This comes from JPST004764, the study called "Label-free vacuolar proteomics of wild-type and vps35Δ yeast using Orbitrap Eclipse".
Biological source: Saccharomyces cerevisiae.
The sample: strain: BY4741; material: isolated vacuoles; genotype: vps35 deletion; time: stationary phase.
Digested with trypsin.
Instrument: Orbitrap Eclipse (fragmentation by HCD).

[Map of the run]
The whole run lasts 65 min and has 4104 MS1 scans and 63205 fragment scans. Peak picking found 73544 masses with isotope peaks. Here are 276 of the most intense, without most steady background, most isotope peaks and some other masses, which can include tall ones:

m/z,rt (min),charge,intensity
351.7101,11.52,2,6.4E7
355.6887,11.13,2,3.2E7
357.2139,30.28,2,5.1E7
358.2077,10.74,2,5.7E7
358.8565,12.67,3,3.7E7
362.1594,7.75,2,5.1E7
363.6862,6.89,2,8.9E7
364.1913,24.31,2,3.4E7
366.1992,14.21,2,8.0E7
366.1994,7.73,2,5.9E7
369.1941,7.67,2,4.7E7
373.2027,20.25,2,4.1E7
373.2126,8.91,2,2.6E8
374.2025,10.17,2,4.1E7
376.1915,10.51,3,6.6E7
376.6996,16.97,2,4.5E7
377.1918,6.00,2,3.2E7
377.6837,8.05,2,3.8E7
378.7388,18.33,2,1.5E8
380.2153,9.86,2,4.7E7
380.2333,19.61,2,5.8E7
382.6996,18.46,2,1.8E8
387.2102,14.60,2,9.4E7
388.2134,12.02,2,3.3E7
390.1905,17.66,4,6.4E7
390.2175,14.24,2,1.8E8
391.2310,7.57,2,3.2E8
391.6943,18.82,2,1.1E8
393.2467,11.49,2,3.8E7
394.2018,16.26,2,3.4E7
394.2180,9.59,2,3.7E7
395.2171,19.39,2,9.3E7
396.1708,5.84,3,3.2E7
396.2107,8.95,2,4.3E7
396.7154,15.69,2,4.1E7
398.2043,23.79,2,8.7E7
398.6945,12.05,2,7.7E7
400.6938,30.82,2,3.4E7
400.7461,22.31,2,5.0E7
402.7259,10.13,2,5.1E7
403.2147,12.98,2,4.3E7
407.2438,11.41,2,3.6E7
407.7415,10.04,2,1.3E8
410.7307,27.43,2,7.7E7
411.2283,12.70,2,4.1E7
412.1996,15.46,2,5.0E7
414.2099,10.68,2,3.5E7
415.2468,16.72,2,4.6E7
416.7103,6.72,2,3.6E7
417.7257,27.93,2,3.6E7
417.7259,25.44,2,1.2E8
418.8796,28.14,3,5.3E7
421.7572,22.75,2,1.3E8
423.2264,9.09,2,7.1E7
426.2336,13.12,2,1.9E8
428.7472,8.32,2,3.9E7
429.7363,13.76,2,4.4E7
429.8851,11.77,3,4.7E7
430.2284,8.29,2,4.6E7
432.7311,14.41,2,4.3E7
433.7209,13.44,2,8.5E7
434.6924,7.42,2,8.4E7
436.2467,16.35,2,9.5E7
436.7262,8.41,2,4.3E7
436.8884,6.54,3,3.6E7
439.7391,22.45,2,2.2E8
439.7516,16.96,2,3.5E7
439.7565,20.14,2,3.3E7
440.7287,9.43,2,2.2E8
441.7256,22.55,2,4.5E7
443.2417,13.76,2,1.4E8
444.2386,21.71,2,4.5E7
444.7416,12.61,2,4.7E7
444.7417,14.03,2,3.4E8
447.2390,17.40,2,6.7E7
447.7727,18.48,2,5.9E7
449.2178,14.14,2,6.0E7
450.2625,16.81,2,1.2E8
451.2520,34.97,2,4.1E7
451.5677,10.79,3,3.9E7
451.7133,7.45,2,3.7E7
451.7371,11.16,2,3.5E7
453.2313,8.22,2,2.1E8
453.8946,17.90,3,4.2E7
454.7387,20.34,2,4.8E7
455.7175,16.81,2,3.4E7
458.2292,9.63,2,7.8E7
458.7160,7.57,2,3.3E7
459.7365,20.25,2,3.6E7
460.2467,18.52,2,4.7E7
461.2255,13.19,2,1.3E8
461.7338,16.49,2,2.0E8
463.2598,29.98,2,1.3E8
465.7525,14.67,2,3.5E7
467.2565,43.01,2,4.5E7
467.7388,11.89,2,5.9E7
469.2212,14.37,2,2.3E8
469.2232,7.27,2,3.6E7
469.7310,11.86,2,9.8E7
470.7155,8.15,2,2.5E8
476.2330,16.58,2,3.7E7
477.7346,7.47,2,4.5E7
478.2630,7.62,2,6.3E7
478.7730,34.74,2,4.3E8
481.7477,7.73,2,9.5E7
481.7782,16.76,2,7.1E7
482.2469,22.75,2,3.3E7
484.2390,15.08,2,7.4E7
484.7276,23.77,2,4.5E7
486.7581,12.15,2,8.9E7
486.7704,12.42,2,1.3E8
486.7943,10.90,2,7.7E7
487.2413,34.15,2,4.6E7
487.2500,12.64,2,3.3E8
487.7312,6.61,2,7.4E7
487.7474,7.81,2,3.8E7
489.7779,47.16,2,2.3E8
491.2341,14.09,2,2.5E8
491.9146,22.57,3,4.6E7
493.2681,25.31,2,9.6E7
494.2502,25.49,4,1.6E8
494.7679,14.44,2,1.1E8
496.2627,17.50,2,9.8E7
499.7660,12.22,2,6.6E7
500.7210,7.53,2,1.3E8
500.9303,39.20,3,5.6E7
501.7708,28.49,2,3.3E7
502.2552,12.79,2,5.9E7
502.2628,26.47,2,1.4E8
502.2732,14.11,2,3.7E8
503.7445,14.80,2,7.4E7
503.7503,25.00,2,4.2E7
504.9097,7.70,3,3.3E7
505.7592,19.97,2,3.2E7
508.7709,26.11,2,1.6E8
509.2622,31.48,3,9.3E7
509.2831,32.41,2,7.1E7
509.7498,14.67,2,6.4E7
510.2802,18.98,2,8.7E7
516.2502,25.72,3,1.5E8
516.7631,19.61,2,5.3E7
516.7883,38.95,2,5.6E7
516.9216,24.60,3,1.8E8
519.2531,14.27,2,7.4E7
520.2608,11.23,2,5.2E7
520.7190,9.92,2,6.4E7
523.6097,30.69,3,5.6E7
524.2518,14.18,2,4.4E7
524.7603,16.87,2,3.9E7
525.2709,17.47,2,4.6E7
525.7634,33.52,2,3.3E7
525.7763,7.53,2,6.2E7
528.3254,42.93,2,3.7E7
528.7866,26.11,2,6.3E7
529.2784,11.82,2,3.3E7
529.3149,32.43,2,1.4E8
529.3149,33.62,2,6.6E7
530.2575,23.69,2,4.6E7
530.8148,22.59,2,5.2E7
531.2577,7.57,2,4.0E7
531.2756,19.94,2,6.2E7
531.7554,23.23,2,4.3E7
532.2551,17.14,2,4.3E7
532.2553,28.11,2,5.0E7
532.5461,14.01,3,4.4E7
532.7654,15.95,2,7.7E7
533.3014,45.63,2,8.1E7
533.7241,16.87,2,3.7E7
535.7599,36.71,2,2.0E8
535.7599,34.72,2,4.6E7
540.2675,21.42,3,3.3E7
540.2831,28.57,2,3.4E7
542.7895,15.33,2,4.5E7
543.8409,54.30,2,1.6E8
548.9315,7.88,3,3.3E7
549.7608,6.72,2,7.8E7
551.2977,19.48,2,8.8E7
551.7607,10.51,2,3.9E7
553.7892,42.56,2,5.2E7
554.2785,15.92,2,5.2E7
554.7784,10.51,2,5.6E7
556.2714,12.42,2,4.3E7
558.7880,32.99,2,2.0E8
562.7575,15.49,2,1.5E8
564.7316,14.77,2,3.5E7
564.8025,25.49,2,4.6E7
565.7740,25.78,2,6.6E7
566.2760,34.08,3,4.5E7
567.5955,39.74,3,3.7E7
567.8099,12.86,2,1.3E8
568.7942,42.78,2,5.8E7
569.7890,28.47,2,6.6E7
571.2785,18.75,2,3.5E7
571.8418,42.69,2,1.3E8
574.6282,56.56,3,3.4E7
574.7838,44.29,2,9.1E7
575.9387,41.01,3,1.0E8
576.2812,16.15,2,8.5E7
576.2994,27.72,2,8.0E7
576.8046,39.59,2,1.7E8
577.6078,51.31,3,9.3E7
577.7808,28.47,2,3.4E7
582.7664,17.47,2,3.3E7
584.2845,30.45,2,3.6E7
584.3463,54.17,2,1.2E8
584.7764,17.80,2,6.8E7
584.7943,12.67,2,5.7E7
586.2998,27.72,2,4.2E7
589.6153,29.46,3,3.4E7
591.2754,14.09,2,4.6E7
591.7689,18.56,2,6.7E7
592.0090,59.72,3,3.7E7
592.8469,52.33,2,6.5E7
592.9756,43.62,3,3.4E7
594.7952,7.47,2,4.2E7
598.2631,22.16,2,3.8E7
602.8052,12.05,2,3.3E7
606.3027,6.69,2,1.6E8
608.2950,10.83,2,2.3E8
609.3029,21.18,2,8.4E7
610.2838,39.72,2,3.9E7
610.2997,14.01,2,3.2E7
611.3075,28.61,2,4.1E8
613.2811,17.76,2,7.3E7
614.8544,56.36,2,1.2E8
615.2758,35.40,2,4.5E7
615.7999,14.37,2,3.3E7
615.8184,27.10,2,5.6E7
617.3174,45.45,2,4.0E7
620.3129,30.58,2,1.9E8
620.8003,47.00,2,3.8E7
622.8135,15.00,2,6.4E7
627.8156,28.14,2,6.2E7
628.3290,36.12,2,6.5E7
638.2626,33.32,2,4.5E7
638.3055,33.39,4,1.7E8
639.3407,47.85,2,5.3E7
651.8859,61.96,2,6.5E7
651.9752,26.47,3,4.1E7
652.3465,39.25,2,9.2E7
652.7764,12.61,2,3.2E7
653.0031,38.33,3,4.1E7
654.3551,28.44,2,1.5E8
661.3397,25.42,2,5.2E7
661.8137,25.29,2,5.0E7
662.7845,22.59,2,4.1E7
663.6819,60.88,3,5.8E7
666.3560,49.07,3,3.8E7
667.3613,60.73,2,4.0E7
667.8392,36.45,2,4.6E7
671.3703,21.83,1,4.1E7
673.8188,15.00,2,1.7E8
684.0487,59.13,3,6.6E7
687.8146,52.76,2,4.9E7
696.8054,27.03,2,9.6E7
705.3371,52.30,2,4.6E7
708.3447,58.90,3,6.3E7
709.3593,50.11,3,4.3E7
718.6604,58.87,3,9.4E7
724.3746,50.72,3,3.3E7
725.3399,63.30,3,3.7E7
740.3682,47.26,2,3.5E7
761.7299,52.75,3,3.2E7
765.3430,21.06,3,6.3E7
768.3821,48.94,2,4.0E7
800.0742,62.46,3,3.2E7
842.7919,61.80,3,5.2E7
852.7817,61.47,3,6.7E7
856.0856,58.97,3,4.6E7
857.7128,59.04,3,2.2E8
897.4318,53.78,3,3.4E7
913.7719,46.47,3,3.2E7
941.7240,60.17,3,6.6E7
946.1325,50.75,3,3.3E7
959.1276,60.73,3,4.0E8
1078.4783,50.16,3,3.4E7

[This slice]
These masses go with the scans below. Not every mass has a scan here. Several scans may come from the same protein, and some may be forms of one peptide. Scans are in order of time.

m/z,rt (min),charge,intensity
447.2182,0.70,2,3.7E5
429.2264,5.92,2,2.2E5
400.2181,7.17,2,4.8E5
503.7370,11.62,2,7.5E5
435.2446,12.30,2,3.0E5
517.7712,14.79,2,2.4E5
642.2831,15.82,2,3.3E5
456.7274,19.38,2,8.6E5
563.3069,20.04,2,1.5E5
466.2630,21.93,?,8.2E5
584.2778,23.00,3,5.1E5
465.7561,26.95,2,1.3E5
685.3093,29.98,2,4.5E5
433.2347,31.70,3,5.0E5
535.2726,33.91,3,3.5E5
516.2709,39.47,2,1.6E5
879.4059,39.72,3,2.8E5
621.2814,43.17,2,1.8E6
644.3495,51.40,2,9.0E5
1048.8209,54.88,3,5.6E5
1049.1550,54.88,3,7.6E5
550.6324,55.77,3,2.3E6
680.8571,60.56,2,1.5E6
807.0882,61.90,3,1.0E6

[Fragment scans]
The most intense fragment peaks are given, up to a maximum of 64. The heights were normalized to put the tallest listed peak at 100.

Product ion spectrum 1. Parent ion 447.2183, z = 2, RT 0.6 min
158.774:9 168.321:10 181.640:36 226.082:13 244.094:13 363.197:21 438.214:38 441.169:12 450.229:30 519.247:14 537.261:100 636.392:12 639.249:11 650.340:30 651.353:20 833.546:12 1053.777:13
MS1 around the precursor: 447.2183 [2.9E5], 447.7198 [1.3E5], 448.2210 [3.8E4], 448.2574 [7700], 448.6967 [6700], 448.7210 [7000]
Possible peptides:
#1 QDISSSTR	99%
From: Fatty acid synthase subunit alpha (FAS2, P19097)
Annotation:
363.197 → y3
450.229 → y4
537.261 → y5
650.340 → y6
244.094 → b2
519.247 → y5-H2O
226.082 → b2-H2O
438.214 → prec-H2O^2

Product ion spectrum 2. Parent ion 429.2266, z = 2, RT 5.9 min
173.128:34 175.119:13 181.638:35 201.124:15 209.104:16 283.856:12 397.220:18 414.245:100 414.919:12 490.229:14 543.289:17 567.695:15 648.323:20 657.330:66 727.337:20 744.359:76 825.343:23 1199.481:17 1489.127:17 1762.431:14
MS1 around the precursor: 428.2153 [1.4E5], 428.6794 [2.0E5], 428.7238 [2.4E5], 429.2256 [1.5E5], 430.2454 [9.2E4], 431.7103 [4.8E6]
Possible peptides:
#1 LSNEPAAR	99%
From: Fatty acid synthase subunit alpha (FAS2, P19097)
Annotation:
175.119 → y1
414.245 → y4
543.289 → y5
657.330 → y6
744.359 → y7
201.124 → b2
397.220 → y4-NH3
727.337 → y7-NH3
173.128 → a2

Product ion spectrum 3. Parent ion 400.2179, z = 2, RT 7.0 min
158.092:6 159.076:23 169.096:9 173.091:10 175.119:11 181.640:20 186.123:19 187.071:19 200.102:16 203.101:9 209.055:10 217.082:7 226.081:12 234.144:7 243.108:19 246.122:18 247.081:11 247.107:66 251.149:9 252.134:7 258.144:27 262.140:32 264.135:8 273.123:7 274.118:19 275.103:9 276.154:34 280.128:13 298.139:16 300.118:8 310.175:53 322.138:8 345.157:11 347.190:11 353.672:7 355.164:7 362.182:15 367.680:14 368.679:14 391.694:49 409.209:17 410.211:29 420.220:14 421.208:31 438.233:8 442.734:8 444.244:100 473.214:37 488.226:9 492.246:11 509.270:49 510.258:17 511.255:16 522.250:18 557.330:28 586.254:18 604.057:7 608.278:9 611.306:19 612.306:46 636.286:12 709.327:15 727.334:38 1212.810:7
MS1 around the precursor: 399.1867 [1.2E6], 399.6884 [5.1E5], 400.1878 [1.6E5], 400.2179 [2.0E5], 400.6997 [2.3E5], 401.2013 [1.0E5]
Possible peptides:
#1 NQLPAEK	35%
#2 NQIPAEK	35%
Mass alone cannot separate the I and L versions.
From: Regulatory protein SWI6 (SWI6, P09959), if the peptide is right
Annotation for the first candidate:
276.154 → y2
347.190 → y3
444.244 → y4
557.330 → y5
243.108 → b2
258.144 → y2-H2O
226.081 → b2-NH3

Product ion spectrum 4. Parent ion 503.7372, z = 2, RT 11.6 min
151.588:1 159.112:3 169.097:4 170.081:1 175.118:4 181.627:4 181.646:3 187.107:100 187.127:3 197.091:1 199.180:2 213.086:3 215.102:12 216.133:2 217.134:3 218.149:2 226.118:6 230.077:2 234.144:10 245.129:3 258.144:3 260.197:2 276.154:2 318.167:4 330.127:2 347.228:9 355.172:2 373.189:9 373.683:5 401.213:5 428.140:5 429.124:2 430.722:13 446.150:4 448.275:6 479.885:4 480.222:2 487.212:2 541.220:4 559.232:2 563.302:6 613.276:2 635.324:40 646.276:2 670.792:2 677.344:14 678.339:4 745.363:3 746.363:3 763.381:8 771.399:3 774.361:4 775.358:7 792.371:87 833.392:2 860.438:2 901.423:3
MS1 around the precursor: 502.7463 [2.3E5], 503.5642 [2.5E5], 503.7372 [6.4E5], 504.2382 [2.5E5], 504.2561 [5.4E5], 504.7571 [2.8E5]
Possible peptides:
#1 DVDNDTLSK	99%
From: Initiation-specific alpha-1,6-mannosyltransferase (OCH1, P31755)
Annotation:
234.144 → y2
347.228 → y3
448.275 → y4
563.302 → y5
677.344 → y6
792.371 → y7
215.102 → b2
330.127 → b3
216.133 → y2-H2O
774.361 → y7-H2O
197.091 → b2-H2O
187.107 → a2
230.077 → internal-DN
446.150 → internal-DNDT
Further peaks fit a co-eluting peptide: FPQPHPER (2+), giving y1 175.118, b2 245.129, y3 401.213, y5 635.324, y6 763.381, b7 833.392, y7 860.438

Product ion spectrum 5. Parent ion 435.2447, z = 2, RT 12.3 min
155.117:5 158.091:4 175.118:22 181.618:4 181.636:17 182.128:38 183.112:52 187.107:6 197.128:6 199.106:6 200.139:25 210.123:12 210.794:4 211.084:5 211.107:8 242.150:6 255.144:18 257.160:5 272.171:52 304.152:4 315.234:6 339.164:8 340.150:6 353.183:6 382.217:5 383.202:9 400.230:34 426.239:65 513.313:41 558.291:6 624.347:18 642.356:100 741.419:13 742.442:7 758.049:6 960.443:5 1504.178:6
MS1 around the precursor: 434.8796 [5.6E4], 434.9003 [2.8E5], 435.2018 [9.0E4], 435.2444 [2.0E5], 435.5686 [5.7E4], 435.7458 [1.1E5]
Possible peptides:
#1 QVEIQPR	99%
From: Fatty acid synthase subunit alpha (FAS2, P19097)
Annotation:
175.118 → y1
272.171 → y2
400.230 → y3
513.313 → y4
257.160 → y4^2
642.356 → y5
741.419 → y6
158.091 → y1-NH3
255.144 → y2-NH3
382.217 → y3-H2O
383.202 → y3-NH3
624.347 → y5-H2O
210.123 → b2-H2O
211.107 → b2-NH3
339.164 → b3-H2O
340.150 → b3-NH3
200.139 → a2
426.239 → prec-H2O^2
242.150 → internal-IQ

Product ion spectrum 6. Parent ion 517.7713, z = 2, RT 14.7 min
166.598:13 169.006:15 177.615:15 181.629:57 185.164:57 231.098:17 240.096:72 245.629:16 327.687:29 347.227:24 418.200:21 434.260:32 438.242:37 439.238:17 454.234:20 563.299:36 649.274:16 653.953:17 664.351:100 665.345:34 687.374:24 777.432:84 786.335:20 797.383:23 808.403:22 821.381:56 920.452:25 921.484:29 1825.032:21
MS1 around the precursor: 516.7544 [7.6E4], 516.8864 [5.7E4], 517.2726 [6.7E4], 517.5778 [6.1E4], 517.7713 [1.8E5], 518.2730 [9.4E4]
Possible peptides:
#1 EQLTESSIK	99%
From: DNA polymerase alpha catalytic subunit A (POL1, P13382)
Annotation:
347.227 → y3
434.260 → y4
563.299 → y5
664.351 → y6
777.432 → y7
240.096 → b2-H2O

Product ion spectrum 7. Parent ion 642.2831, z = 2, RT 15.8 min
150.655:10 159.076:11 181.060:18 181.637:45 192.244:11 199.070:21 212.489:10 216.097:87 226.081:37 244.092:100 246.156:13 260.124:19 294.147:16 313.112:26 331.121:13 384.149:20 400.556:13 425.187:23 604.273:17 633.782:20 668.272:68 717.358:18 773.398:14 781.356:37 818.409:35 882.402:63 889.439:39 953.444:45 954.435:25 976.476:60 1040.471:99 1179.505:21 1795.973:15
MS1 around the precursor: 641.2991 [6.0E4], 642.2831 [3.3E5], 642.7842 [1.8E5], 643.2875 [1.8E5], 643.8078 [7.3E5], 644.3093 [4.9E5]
Possible peptides:
#1 NESATINEMM(ox)K	95%
From: Fatty acid synthase subunit alpha (FAS2, P19097)
Annotation:
294.147 → y2
425.187 → y3
668.272 → y5
781.356 → y6
882.402 → y7
953.444 → y8
1040.471 → y9
244.092 → b2
331.121 → b3
604.273 → y5-CH4SO
717.358 → y6-CH4SO
818.409 → y7-CH4SO
889.439 → y8-CH4SO
976.476 → y9-CH4SO
226.081 → b2-H2O
313.112 → b3-H2O
384.149 → b4-H2O
216.097 → a2
159.076 → internal-SA
260.124 → internal-SAT

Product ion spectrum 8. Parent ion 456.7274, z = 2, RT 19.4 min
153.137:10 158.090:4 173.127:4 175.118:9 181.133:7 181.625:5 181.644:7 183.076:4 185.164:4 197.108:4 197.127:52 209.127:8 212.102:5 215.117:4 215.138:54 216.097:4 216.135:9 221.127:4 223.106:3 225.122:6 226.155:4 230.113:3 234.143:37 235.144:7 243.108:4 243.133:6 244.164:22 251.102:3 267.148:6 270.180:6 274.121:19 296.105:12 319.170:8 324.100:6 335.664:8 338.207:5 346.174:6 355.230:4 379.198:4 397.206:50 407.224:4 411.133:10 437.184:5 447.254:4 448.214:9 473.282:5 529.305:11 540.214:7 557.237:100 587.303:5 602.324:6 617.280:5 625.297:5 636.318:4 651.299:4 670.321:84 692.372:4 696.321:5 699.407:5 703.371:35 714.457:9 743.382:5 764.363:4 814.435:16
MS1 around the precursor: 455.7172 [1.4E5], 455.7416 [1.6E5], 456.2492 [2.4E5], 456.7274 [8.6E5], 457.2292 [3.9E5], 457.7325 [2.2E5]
Possible peptides:
#1 EILC(cam)YSK	95%
From: Fatty acid synthase subunit alpha (FAS2, P19097)
Annotation:
234.143 → y2
397.206 → y3
557.237 → y4
670.321 → y5
335.664 → y5^2
243.133 → b2
216.135 → y2-H2O
379.198 → y3-H2O
540.214 → y4-NH3
225.122 → b2-H2O
338.207 → b3-H2O
215.138 → a2
448.214 → prec-NH3^2
223.106 → internal-YS-CO
251.102 → internal-YS
274.121 → internal-LC(cam)
296.105 → internal-C(cam)Y-CO
324.100 → internal-C(cam)Y
411.133 → internal-C(cam)YS
437.184 → internal-LC(cam)Y

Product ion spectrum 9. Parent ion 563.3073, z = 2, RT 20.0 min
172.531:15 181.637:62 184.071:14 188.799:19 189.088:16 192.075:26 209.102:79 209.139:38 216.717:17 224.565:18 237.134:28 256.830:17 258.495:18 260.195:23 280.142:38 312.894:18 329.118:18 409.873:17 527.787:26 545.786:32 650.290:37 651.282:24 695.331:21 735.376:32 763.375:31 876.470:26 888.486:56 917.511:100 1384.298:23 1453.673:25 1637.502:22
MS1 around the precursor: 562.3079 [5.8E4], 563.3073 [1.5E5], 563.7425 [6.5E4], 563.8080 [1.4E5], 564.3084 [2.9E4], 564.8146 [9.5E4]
Possible peptides:
#1 AHALNEVMIK	99%
From: DNA polymerase alpha catalytic subunit A (POL1, P13382)
Annotation:
260.195 → y2
917.511 → y8
527.787 → y9^2
209.102 → b2
280.142 → b3
735.376 → b7

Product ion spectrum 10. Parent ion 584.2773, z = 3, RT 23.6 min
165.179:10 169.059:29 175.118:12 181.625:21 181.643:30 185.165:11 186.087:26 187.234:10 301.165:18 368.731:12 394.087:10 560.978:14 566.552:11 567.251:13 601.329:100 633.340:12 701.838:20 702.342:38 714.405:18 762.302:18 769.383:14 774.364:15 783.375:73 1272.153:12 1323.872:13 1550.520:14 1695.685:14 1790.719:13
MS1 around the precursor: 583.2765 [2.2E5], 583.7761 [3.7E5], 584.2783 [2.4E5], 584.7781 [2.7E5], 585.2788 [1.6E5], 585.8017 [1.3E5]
Possible peptides:
#1 GQYSDENDKIPLTDR	90%
From: Transcriptional regulatory protein RCO1 (RCO1, Q04779)
Annotation:
175.118 → y1
601.329 → y5
301.165 → y5^2
714.405 → y6
701.838 → y12^2
783.375 → y13^2
186.087 → b2
774.364 → y13-H2O^2
169.059 → b2-NH3
567.251 → b10-NH3^2

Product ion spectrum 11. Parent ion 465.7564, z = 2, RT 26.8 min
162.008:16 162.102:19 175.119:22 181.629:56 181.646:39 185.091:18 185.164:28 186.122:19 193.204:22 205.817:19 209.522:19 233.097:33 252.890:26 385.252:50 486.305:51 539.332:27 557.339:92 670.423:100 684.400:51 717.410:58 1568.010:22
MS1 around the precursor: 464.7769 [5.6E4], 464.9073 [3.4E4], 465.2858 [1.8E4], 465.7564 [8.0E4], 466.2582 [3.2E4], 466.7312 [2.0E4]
Possible peptides:
#1 EMIATPIR	99%
From: Isoform 2 of Alpha-ketoglutarate dehydrogenase subunit 4, mitochondrial (YMR31, P19955-2)
Annotation:
175.119 → y1
385.252 → y3
486.305 → y4
557.339 → y5
670.423 → y6
539.332 → y5-H2O
233.097 → a2

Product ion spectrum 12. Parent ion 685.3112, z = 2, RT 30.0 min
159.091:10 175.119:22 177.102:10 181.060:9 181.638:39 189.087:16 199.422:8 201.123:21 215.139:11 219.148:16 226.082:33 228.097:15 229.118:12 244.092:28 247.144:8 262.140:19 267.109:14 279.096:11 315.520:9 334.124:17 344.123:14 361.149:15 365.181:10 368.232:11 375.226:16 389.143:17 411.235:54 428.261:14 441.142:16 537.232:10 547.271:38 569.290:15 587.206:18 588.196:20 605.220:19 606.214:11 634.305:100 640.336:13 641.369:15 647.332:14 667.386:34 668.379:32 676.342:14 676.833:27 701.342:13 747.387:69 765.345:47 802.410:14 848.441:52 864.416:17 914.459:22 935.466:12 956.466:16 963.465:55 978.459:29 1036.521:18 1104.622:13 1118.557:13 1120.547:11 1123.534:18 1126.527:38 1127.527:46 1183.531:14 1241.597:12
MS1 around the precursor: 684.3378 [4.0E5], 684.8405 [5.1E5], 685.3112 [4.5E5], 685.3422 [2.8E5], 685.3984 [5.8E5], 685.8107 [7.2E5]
Possible peptides:
#1 ENYDTLSGDLDK	99%
From: Origin recognition complex subunit 3 (ORC3, P54790)
Annotation:
262.140 → y2
375.226 → y3
547.271 → y5
634.305 → y6
747.387 → y7
848.441 → y8
963.465 → y9
1126.527 → y10
244.092 → b2
226.082 → b2-H2O
389.143 → b3-H2O
605.220 → b5-H2O
606.214 → b5-NH3
1127.527 → y10 isotope

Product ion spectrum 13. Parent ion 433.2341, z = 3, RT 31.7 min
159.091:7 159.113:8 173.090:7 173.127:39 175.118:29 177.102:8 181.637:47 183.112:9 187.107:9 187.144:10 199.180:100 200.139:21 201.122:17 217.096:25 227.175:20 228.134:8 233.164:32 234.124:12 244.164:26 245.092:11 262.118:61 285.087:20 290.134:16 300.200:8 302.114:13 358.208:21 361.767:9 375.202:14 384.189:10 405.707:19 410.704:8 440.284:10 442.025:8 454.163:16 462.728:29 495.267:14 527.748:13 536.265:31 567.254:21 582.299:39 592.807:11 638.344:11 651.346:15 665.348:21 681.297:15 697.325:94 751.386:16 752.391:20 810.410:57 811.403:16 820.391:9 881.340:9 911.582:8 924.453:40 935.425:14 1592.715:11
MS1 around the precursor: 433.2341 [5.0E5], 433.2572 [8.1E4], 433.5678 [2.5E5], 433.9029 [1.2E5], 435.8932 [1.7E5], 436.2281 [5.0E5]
Possible peptides:
#1 LLFNIDSHNPK	99%
From: Transcriptional regulatory protein RCO1 (RCO1, Q04779)
Annotation:
244.164 → y2
358.208 → y3
495.267 → y4
582.299 → y5
697.325 → y6
810.410 → y7
405.707 → y7^2
924.453 → y8
462.728 → y8^2
536.265 → y9^2
592.807 → y10^2
227.175 → b2
527.748 → y9-NH3^2
199.180 → a2
200.139 → internal-NI-CO
228.134 → internal-NI
234.124 → internal-FN-CO
262.118 → internal-FN
375.202 → internal-LFN

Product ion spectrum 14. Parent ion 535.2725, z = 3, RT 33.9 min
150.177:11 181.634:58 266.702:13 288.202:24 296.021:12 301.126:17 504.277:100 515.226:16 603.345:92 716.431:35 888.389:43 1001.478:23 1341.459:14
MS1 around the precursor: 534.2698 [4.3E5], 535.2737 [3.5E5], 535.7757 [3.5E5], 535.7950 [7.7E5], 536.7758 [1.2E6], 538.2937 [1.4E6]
Possible peptides:
#1 YHDVSTGQLVSELR	90%
From: U3 small nucleolar RNA-associated protein 7 (UTP7, P40055)
Annotation:
288.202 → y2
504.277 → y4
603.345 → y5
716.431 → y6
301.126 → b2
515.226 → b4
888.389 → b8
1001.478 → b9

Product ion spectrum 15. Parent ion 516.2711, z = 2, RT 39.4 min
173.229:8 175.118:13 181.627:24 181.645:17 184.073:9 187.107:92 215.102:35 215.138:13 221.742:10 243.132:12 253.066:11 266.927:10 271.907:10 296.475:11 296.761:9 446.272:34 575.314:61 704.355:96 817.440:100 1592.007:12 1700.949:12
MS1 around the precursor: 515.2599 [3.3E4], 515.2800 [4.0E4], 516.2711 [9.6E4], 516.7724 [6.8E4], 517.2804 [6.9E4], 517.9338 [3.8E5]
Possible peptides:
#1 DVIEEALSR	99%
From: U3 small nucleolar RNA-associated protein 7 (UTP7, P40055)
Annotation:
175.118 → y1
446.272 → y4
575.314 → y5
704.355 → y6
817.440 → y7
215.102 → b2
187.107 → a2
215.138 → internal-IE-CO
243.132 → internal-IE

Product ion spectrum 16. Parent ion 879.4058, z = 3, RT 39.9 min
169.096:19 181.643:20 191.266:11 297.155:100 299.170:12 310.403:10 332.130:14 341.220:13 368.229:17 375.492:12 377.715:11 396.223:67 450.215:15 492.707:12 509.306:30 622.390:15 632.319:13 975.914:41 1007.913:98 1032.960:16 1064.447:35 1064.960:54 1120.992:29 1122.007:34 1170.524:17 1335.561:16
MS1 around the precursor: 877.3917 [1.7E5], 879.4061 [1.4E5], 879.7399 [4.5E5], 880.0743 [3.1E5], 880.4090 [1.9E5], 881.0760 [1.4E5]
Possible peptides:
#1 PAQVILPM(ox)SPNHGTFGGDGMYSESK	80%
#2 PAQVILPMSPNHGTFGGDGM(ox)YSESK	5%
Same sequence; the site is what is uncertain.
From: Fatty acid synthase subunit alpha (FAS2, P19097)
Annotation for the first candidate:
450.215 → y4
1007.913 → y19^2
1064.447 → y20^2
1120.992 → y21^2
1170.524 → y22^2
169.096 → b2
297.155 → b3
396.223 → b4
509.306 → b5
622.390 → b6
975.914 → y19-CH4SO^2
368.229 → a4
299.170 → internal-AQV
341.220 → internal-QVI

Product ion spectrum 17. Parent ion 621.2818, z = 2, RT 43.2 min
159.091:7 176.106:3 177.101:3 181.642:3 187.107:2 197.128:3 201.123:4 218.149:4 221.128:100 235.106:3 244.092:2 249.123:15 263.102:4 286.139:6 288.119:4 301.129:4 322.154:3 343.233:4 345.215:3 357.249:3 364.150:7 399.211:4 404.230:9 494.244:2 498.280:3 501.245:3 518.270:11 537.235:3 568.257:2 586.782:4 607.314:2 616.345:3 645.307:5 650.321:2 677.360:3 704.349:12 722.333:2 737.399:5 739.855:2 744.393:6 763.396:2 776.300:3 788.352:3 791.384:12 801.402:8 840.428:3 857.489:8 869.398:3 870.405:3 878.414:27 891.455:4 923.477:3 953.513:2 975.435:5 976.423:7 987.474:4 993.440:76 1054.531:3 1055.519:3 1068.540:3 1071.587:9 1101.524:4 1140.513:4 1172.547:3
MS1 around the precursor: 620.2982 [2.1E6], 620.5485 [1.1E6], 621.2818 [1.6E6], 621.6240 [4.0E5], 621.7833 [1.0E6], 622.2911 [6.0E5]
Possible peptides:
#1 TFDSSWNWAK	99%
From: Fatty acid synthase subunit alpha (FAS2, P19097)
Annotation:
218.149 → y2
404.230 → y3
518.270 → y4
704.349 → y5
791.384 → y6
878.414 → y7
993.440 → y8
1140.513 → y9
249.123 → b2
364.150 → b3
201.123 → y2-NH3
501.245 → y4-NH3
975.435 → y8-H2O
976.423 → y8-NH3
221.128 → a2
235.106 → internal-FD-CO
263.102 → internal-FD
301.129 → internal-WN
159.091 → imm W

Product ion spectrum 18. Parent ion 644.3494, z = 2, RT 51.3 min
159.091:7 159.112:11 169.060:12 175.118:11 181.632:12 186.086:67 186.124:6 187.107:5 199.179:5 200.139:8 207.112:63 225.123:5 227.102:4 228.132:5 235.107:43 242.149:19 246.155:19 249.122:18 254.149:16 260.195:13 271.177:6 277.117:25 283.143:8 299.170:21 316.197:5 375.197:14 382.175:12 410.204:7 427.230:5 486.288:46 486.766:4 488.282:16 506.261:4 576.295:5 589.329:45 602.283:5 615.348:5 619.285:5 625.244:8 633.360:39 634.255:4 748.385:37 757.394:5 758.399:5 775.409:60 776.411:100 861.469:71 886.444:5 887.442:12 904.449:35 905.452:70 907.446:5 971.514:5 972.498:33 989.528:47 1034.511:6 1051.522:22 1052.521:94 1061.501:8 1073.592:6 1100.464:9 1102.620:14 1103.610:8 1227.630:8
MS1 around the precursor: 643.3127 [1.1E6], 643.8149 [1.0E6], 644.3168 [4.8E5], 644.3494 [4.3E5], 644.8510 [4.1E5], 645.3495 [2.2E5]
Possible peptides:
#1 ANIQLDFPELK	99%
From: Fatty acid synthase subunit alpha (FAS2, P19097)
Annotation:
260.195 → y2
486.288 → y4
633.360 → y5
748.385 → y6
861.469 → y7
989.528 → y8
1102.620 → y9
186.086 → b2
299.170 → b3
427.230 → b4
615.348 → y5-H2O
971.514 → y8-H2O
972.498 → y8-NH3
169.060 → b2-NH3
410.204 → b4-NH3
271.177 → a3

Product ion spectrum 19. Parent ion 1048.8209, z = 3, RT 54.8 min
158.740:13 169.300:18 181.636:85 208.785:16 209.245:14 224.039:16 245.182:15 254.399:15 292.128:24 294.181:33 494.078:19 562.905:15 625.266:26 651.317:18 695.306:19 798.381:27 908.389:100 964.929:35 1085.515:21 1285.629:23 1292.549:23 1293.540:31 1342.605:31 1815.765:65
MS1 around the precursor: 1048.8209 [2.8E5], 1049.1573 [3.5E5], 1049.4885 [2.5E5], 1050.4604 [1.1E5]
Possible peptides:
#1 IGYQNN(deam)GNIQIIPTTSHTDYDFNQDFK	60%
#2 IGYQN(deam)NGNIQIIPTTSHTDYDFNQDFK	15%
#3 IGYQNNGN(deam)IQIIPTTSHTDYDFNQDFK	10%
From: Transcriptional regulatory protein RCO1 (RCO1, Q04779)
Annotation for the first candidate:
294.181 → y2
651.317 → y5
798.381 → y6
1292.549 → y10
1815.765 → y15
908.389 → y15^2
964.929 → y16^2
1085.515 → y18^2
292.128 → internal-YQ

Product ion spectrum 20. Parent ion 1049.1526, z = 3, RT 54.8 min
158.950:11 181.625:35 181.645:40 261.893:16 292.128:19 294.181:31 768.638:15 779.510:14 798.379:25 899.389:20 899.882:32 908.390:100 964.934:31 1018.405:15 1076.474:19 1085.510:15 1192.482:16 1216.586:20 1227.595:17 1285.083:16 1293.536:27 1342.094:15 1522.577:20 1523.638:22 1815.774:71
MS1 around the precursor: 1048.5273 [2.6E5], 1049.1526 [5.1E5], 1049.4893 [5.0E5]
Possible peptides:
#1 IGYQNN(deam)GNIQIIPTTSHTDYDFNQDFK as its M+1 isotope	80%
From: Transcriptional regulatory protein RCO1 (RCO1, Q04779), if the peptide is right
Annotation:
294.181 → y2
798.379 → y6
1076.474 → y8
1815.774 → y15
908.390 → y15^2
964.934 → y16^2
1085.510 → y18^2
1227.595 → y21^2
1285.083 → y22^2
1342.094 → y23^2
1216.586 → b11
899.389 → y15-H2O^2
899.882 → y15-NH3^2
292.128 → internal-YQ

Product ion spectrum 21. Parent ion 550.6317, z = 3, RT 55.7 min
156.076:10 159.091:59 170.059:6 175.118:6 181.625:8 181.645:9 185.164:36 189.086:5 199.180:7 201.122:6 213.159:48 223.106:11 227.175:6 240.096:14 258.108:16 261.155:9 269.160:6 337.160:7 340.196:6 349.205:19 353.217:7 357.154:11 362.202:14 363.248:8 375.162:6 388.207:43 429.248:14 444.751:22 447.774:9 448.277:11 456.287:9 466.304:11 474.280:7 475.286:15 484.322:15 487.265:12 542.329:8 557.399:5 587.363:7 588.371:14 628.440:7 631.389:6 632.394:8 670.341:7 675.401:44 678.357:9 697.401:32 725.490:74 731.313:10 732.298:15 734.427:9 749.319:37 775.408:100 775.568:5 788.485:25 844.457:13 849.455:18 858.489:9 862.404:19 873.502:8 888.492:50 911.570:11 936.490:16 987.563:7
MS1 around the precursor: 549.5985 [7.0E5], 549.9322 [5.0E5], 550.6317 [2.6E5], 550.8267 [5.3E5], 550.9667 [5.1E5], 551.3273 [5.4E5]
Possible peptides:
#1 QHAPADEILSLLTNK	99%
From: Origin recognition complex subunit 3 (ORC3, P54790)
Annotation:
261.155 → y2
362.202 → y3
475.286 → y4
588.371 → y5
675.401 → y6
788.485 → y7
337.160 → b3
749.319 → b7
375.162 → b7^2
862.404 → b8
731.313 → b7-H2O
732.298 → b7-NH3
Further peaks fit a co-eluting peptide: YSDFLWLR (2+), giving y1 175.118, y3 474.280, y4 587.363, y5 734.427, y6 849.455, y7 936.490

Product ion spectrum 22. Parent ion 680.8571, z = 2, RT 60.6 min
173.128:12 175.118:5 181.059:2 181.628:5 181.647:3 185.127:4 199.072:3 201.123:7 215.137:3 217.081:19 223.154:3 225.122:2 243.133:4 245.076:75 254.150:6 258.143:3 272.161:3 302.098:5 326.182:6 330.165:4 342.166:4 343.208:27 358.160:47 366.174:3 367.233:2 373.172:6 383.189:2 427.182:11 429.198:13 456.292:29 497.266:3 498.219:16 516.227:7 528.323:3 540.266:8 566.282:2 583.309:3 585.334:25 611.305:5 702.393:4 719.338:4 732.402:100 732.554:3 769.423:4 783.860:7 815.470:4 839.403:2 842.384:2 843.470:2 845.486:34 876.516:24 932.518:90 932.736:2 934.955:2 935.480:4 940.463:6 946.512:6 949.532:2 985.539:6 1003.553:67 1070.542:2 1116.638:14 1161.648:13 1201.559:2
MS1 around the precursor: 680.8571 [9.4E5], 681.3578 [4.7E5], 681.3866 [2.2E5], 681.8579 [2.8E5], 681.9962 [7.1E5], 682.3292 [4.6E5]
Possible peptides:
#1 DELASIFELPAR	99%
From: Isoform 2 of Alpha-ketoglutarate dehydrogenase subunit 4, mitochondrial (YMR31, P19955-2) (or a close relative)
Annotation:
175.118 → y1
343.208 → y3
456.292 → y4
585.334 → y5
732.402 → y6
845.486 → y7
932.518 → y8
1003.553 → y9
1116.638 → y10
245.076 → b2
358.160 → b3
429.198 → b4
516.227 → b5
326.182 → y3-NH3
985.539 → y9-H2O
498.219 → b5-H2O
611.305 → b6-H2O
217.081 → a2
330.165 → a3
173.128 → internal-SI-CO
185.127 → internal-LA
201.123 → internal-SI
215.137 → internal-EL-CO
225.122 → internal-EL-H2O
243.133 → internal-EL
254.150 → internal-LAS-H2O
272.161 → internal-LAS

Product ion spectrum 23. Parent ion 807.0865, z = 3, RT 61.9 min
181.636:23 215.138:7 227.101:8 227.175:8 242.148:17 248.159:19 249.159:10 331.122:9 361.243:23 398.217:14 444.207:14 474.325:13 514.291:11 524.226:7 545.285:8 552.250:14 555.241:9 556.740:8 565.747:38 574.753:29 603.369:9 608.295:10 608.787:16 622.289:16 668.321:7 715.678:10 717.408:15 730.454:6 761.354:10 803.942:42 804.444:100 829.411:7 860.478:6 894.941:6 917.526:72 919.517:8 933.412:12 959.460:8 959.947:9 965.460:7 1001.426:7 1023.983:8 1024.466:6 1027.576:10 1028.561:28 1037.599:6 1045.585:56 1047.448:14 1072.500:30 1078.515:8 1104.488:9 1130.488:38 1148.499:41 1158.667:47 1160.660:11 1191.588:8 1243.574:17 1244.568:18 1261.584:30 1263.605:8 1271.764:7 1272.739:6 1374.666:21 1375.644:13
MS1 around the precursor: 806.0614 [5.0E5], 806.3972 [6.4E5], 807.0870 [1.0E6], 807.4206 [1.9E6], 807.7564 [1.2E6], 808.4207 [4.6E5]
Possible peptides:
#1 FLHFTDGDNTLLQLSNEILTK	99%
From: Topoisomerase 1-associated factor 2 (TOF2, Q02208)
Annotation:
248.159 → y2
361.243 → y3
474.325 → y4
603.369 → y5
717.408 → y6
804.444 → y7
917.526 → y8
1045.585 → y9
1158.667 → y10
1271.764 → y11
398.217 → b3
545.285 → b4
761.354 → b6
933.412 → b8
1047.448 → b9
524.226 → b9^2
1148.499 → b10
574.753 → b10^2
1261.584 → b11
1374.666 → b12
1027.576 → y9-H2O
1028.561 → y9-NH3
514.291 → y9-H2O^2
1130.488 → b10-H2O
565.747 → b10-H2O^2
1243.574 → b11-H2O
622.289 → b11-H2O^2
215.138 → internal-TL
227.175 → internal-LL
242.148 → internal-LQ
331.122 → internal-DNT
444.207 → internal-DNTL
1244.568 → b11-H2O isotope

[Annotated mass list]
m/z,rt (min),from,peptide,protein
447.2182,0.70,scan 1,QDISSSTR,FAS2
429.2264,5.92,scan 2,LSNEPAAR,FAS2
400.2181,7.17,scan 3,NQLPAEK (only a guess),"SWI6, if the peptide is right"
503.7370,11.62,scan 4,DVDNDTLSK,OCH1
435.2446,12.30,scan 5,QVEIQPR,FAS2
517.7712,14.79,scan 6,EQLTESSIK,POL1
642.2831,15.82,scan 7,NESATINEMM(ox)K,FAS2
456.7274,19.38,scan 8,EILC(cam)YSK,FAS2
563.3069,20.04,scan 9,AHALNEVMIK,POL1
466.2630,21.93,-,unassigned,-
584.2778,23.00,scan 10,GQYSDENDKIPLTDR,RCO1
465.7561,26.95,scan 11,EMIATPIR,YMR31
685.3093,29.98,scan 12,ENYDTLSGDLDK,ORC3
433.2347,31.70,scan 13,LLFNIDSHNPK,RCO1
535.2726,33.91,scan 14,YHDVSTGQLVSELR,UTP7
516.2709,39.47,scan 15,DVIEEALSR,UTP7
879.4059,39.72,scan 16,PAQVILPM(ox)SPNHGTFGGDGMYSESK (site uncertain),FAS2
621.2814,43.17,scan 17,TFDSSWNWAK,FAS2
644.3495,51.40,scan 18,ANIQLDFPELK,FAS2
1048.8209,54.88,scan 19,IGYQNN(deam)GNIQIIPTTSHTDYDFNQDFK (uncertain),RCO1
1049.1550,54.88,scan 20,IGYQNN(deam)GNIQIIPTTSHTDYDFNQDFK as its M+1 isotope (uncertain),"RCO1, if the peptide is right"
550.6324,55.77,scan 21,QHAPADEILSLLTNK,ORC3
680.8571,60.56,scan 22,DELASIFELPAR,YMR31 (or a close relative)
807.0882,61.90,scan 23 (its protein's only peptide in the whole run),FLHFTDGDNTLLQLSNEILTK,TOF2 (rests on one peptide)

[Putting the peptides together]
- Scans 1, 2, 5, 7, 8, 16, 17 and 18: 8 peptides of Fatty acid synthase subunit alpha (FAS2, P19097). These scans cover residues 77-83, 269-276, 401-410, 561-568, 819-843, 979-996 and 1552-1562 of its 1887 residues.
- Scans 6 and 9: 2 peptides of DNA polymerase alpha catalytic subunit A (POL1, P13382). These scans cover residues 1193-1202 and 1420-1428 of its 1468 residues.
- Scans 10, 13 and 19: 3 peptides of Transcriptional regulatory protein RCO1 (RCO1, Q04779). These scans cover residues 339-349, 370-384 and 512-538 of its 684 residues. Scan 20 may belong here too.
- Scans 11 and 22: 2 peptides of Isoform 2 of Alpha-ketoglutarate dehydrogenase subunit 4, mitochondrial (YMR31, P19955-2). These scans cover residues 30-37 and 122-133 of its 153 residues. 1 of the peptides could also come from a close relative.
- Scans 12 and 21: 2 peptides of Origin recognition complex subunit 3 (ORC3, P54790). These scans cover residues 370-384 and 504-515 of its 616 residues.
- Scans 14 and 15: 2 peptides of U3 small nucleolar RNA-associated protein 7 (UTP7, P40055). These scans cover residues 216-229 and 544-552 of its 554 residues.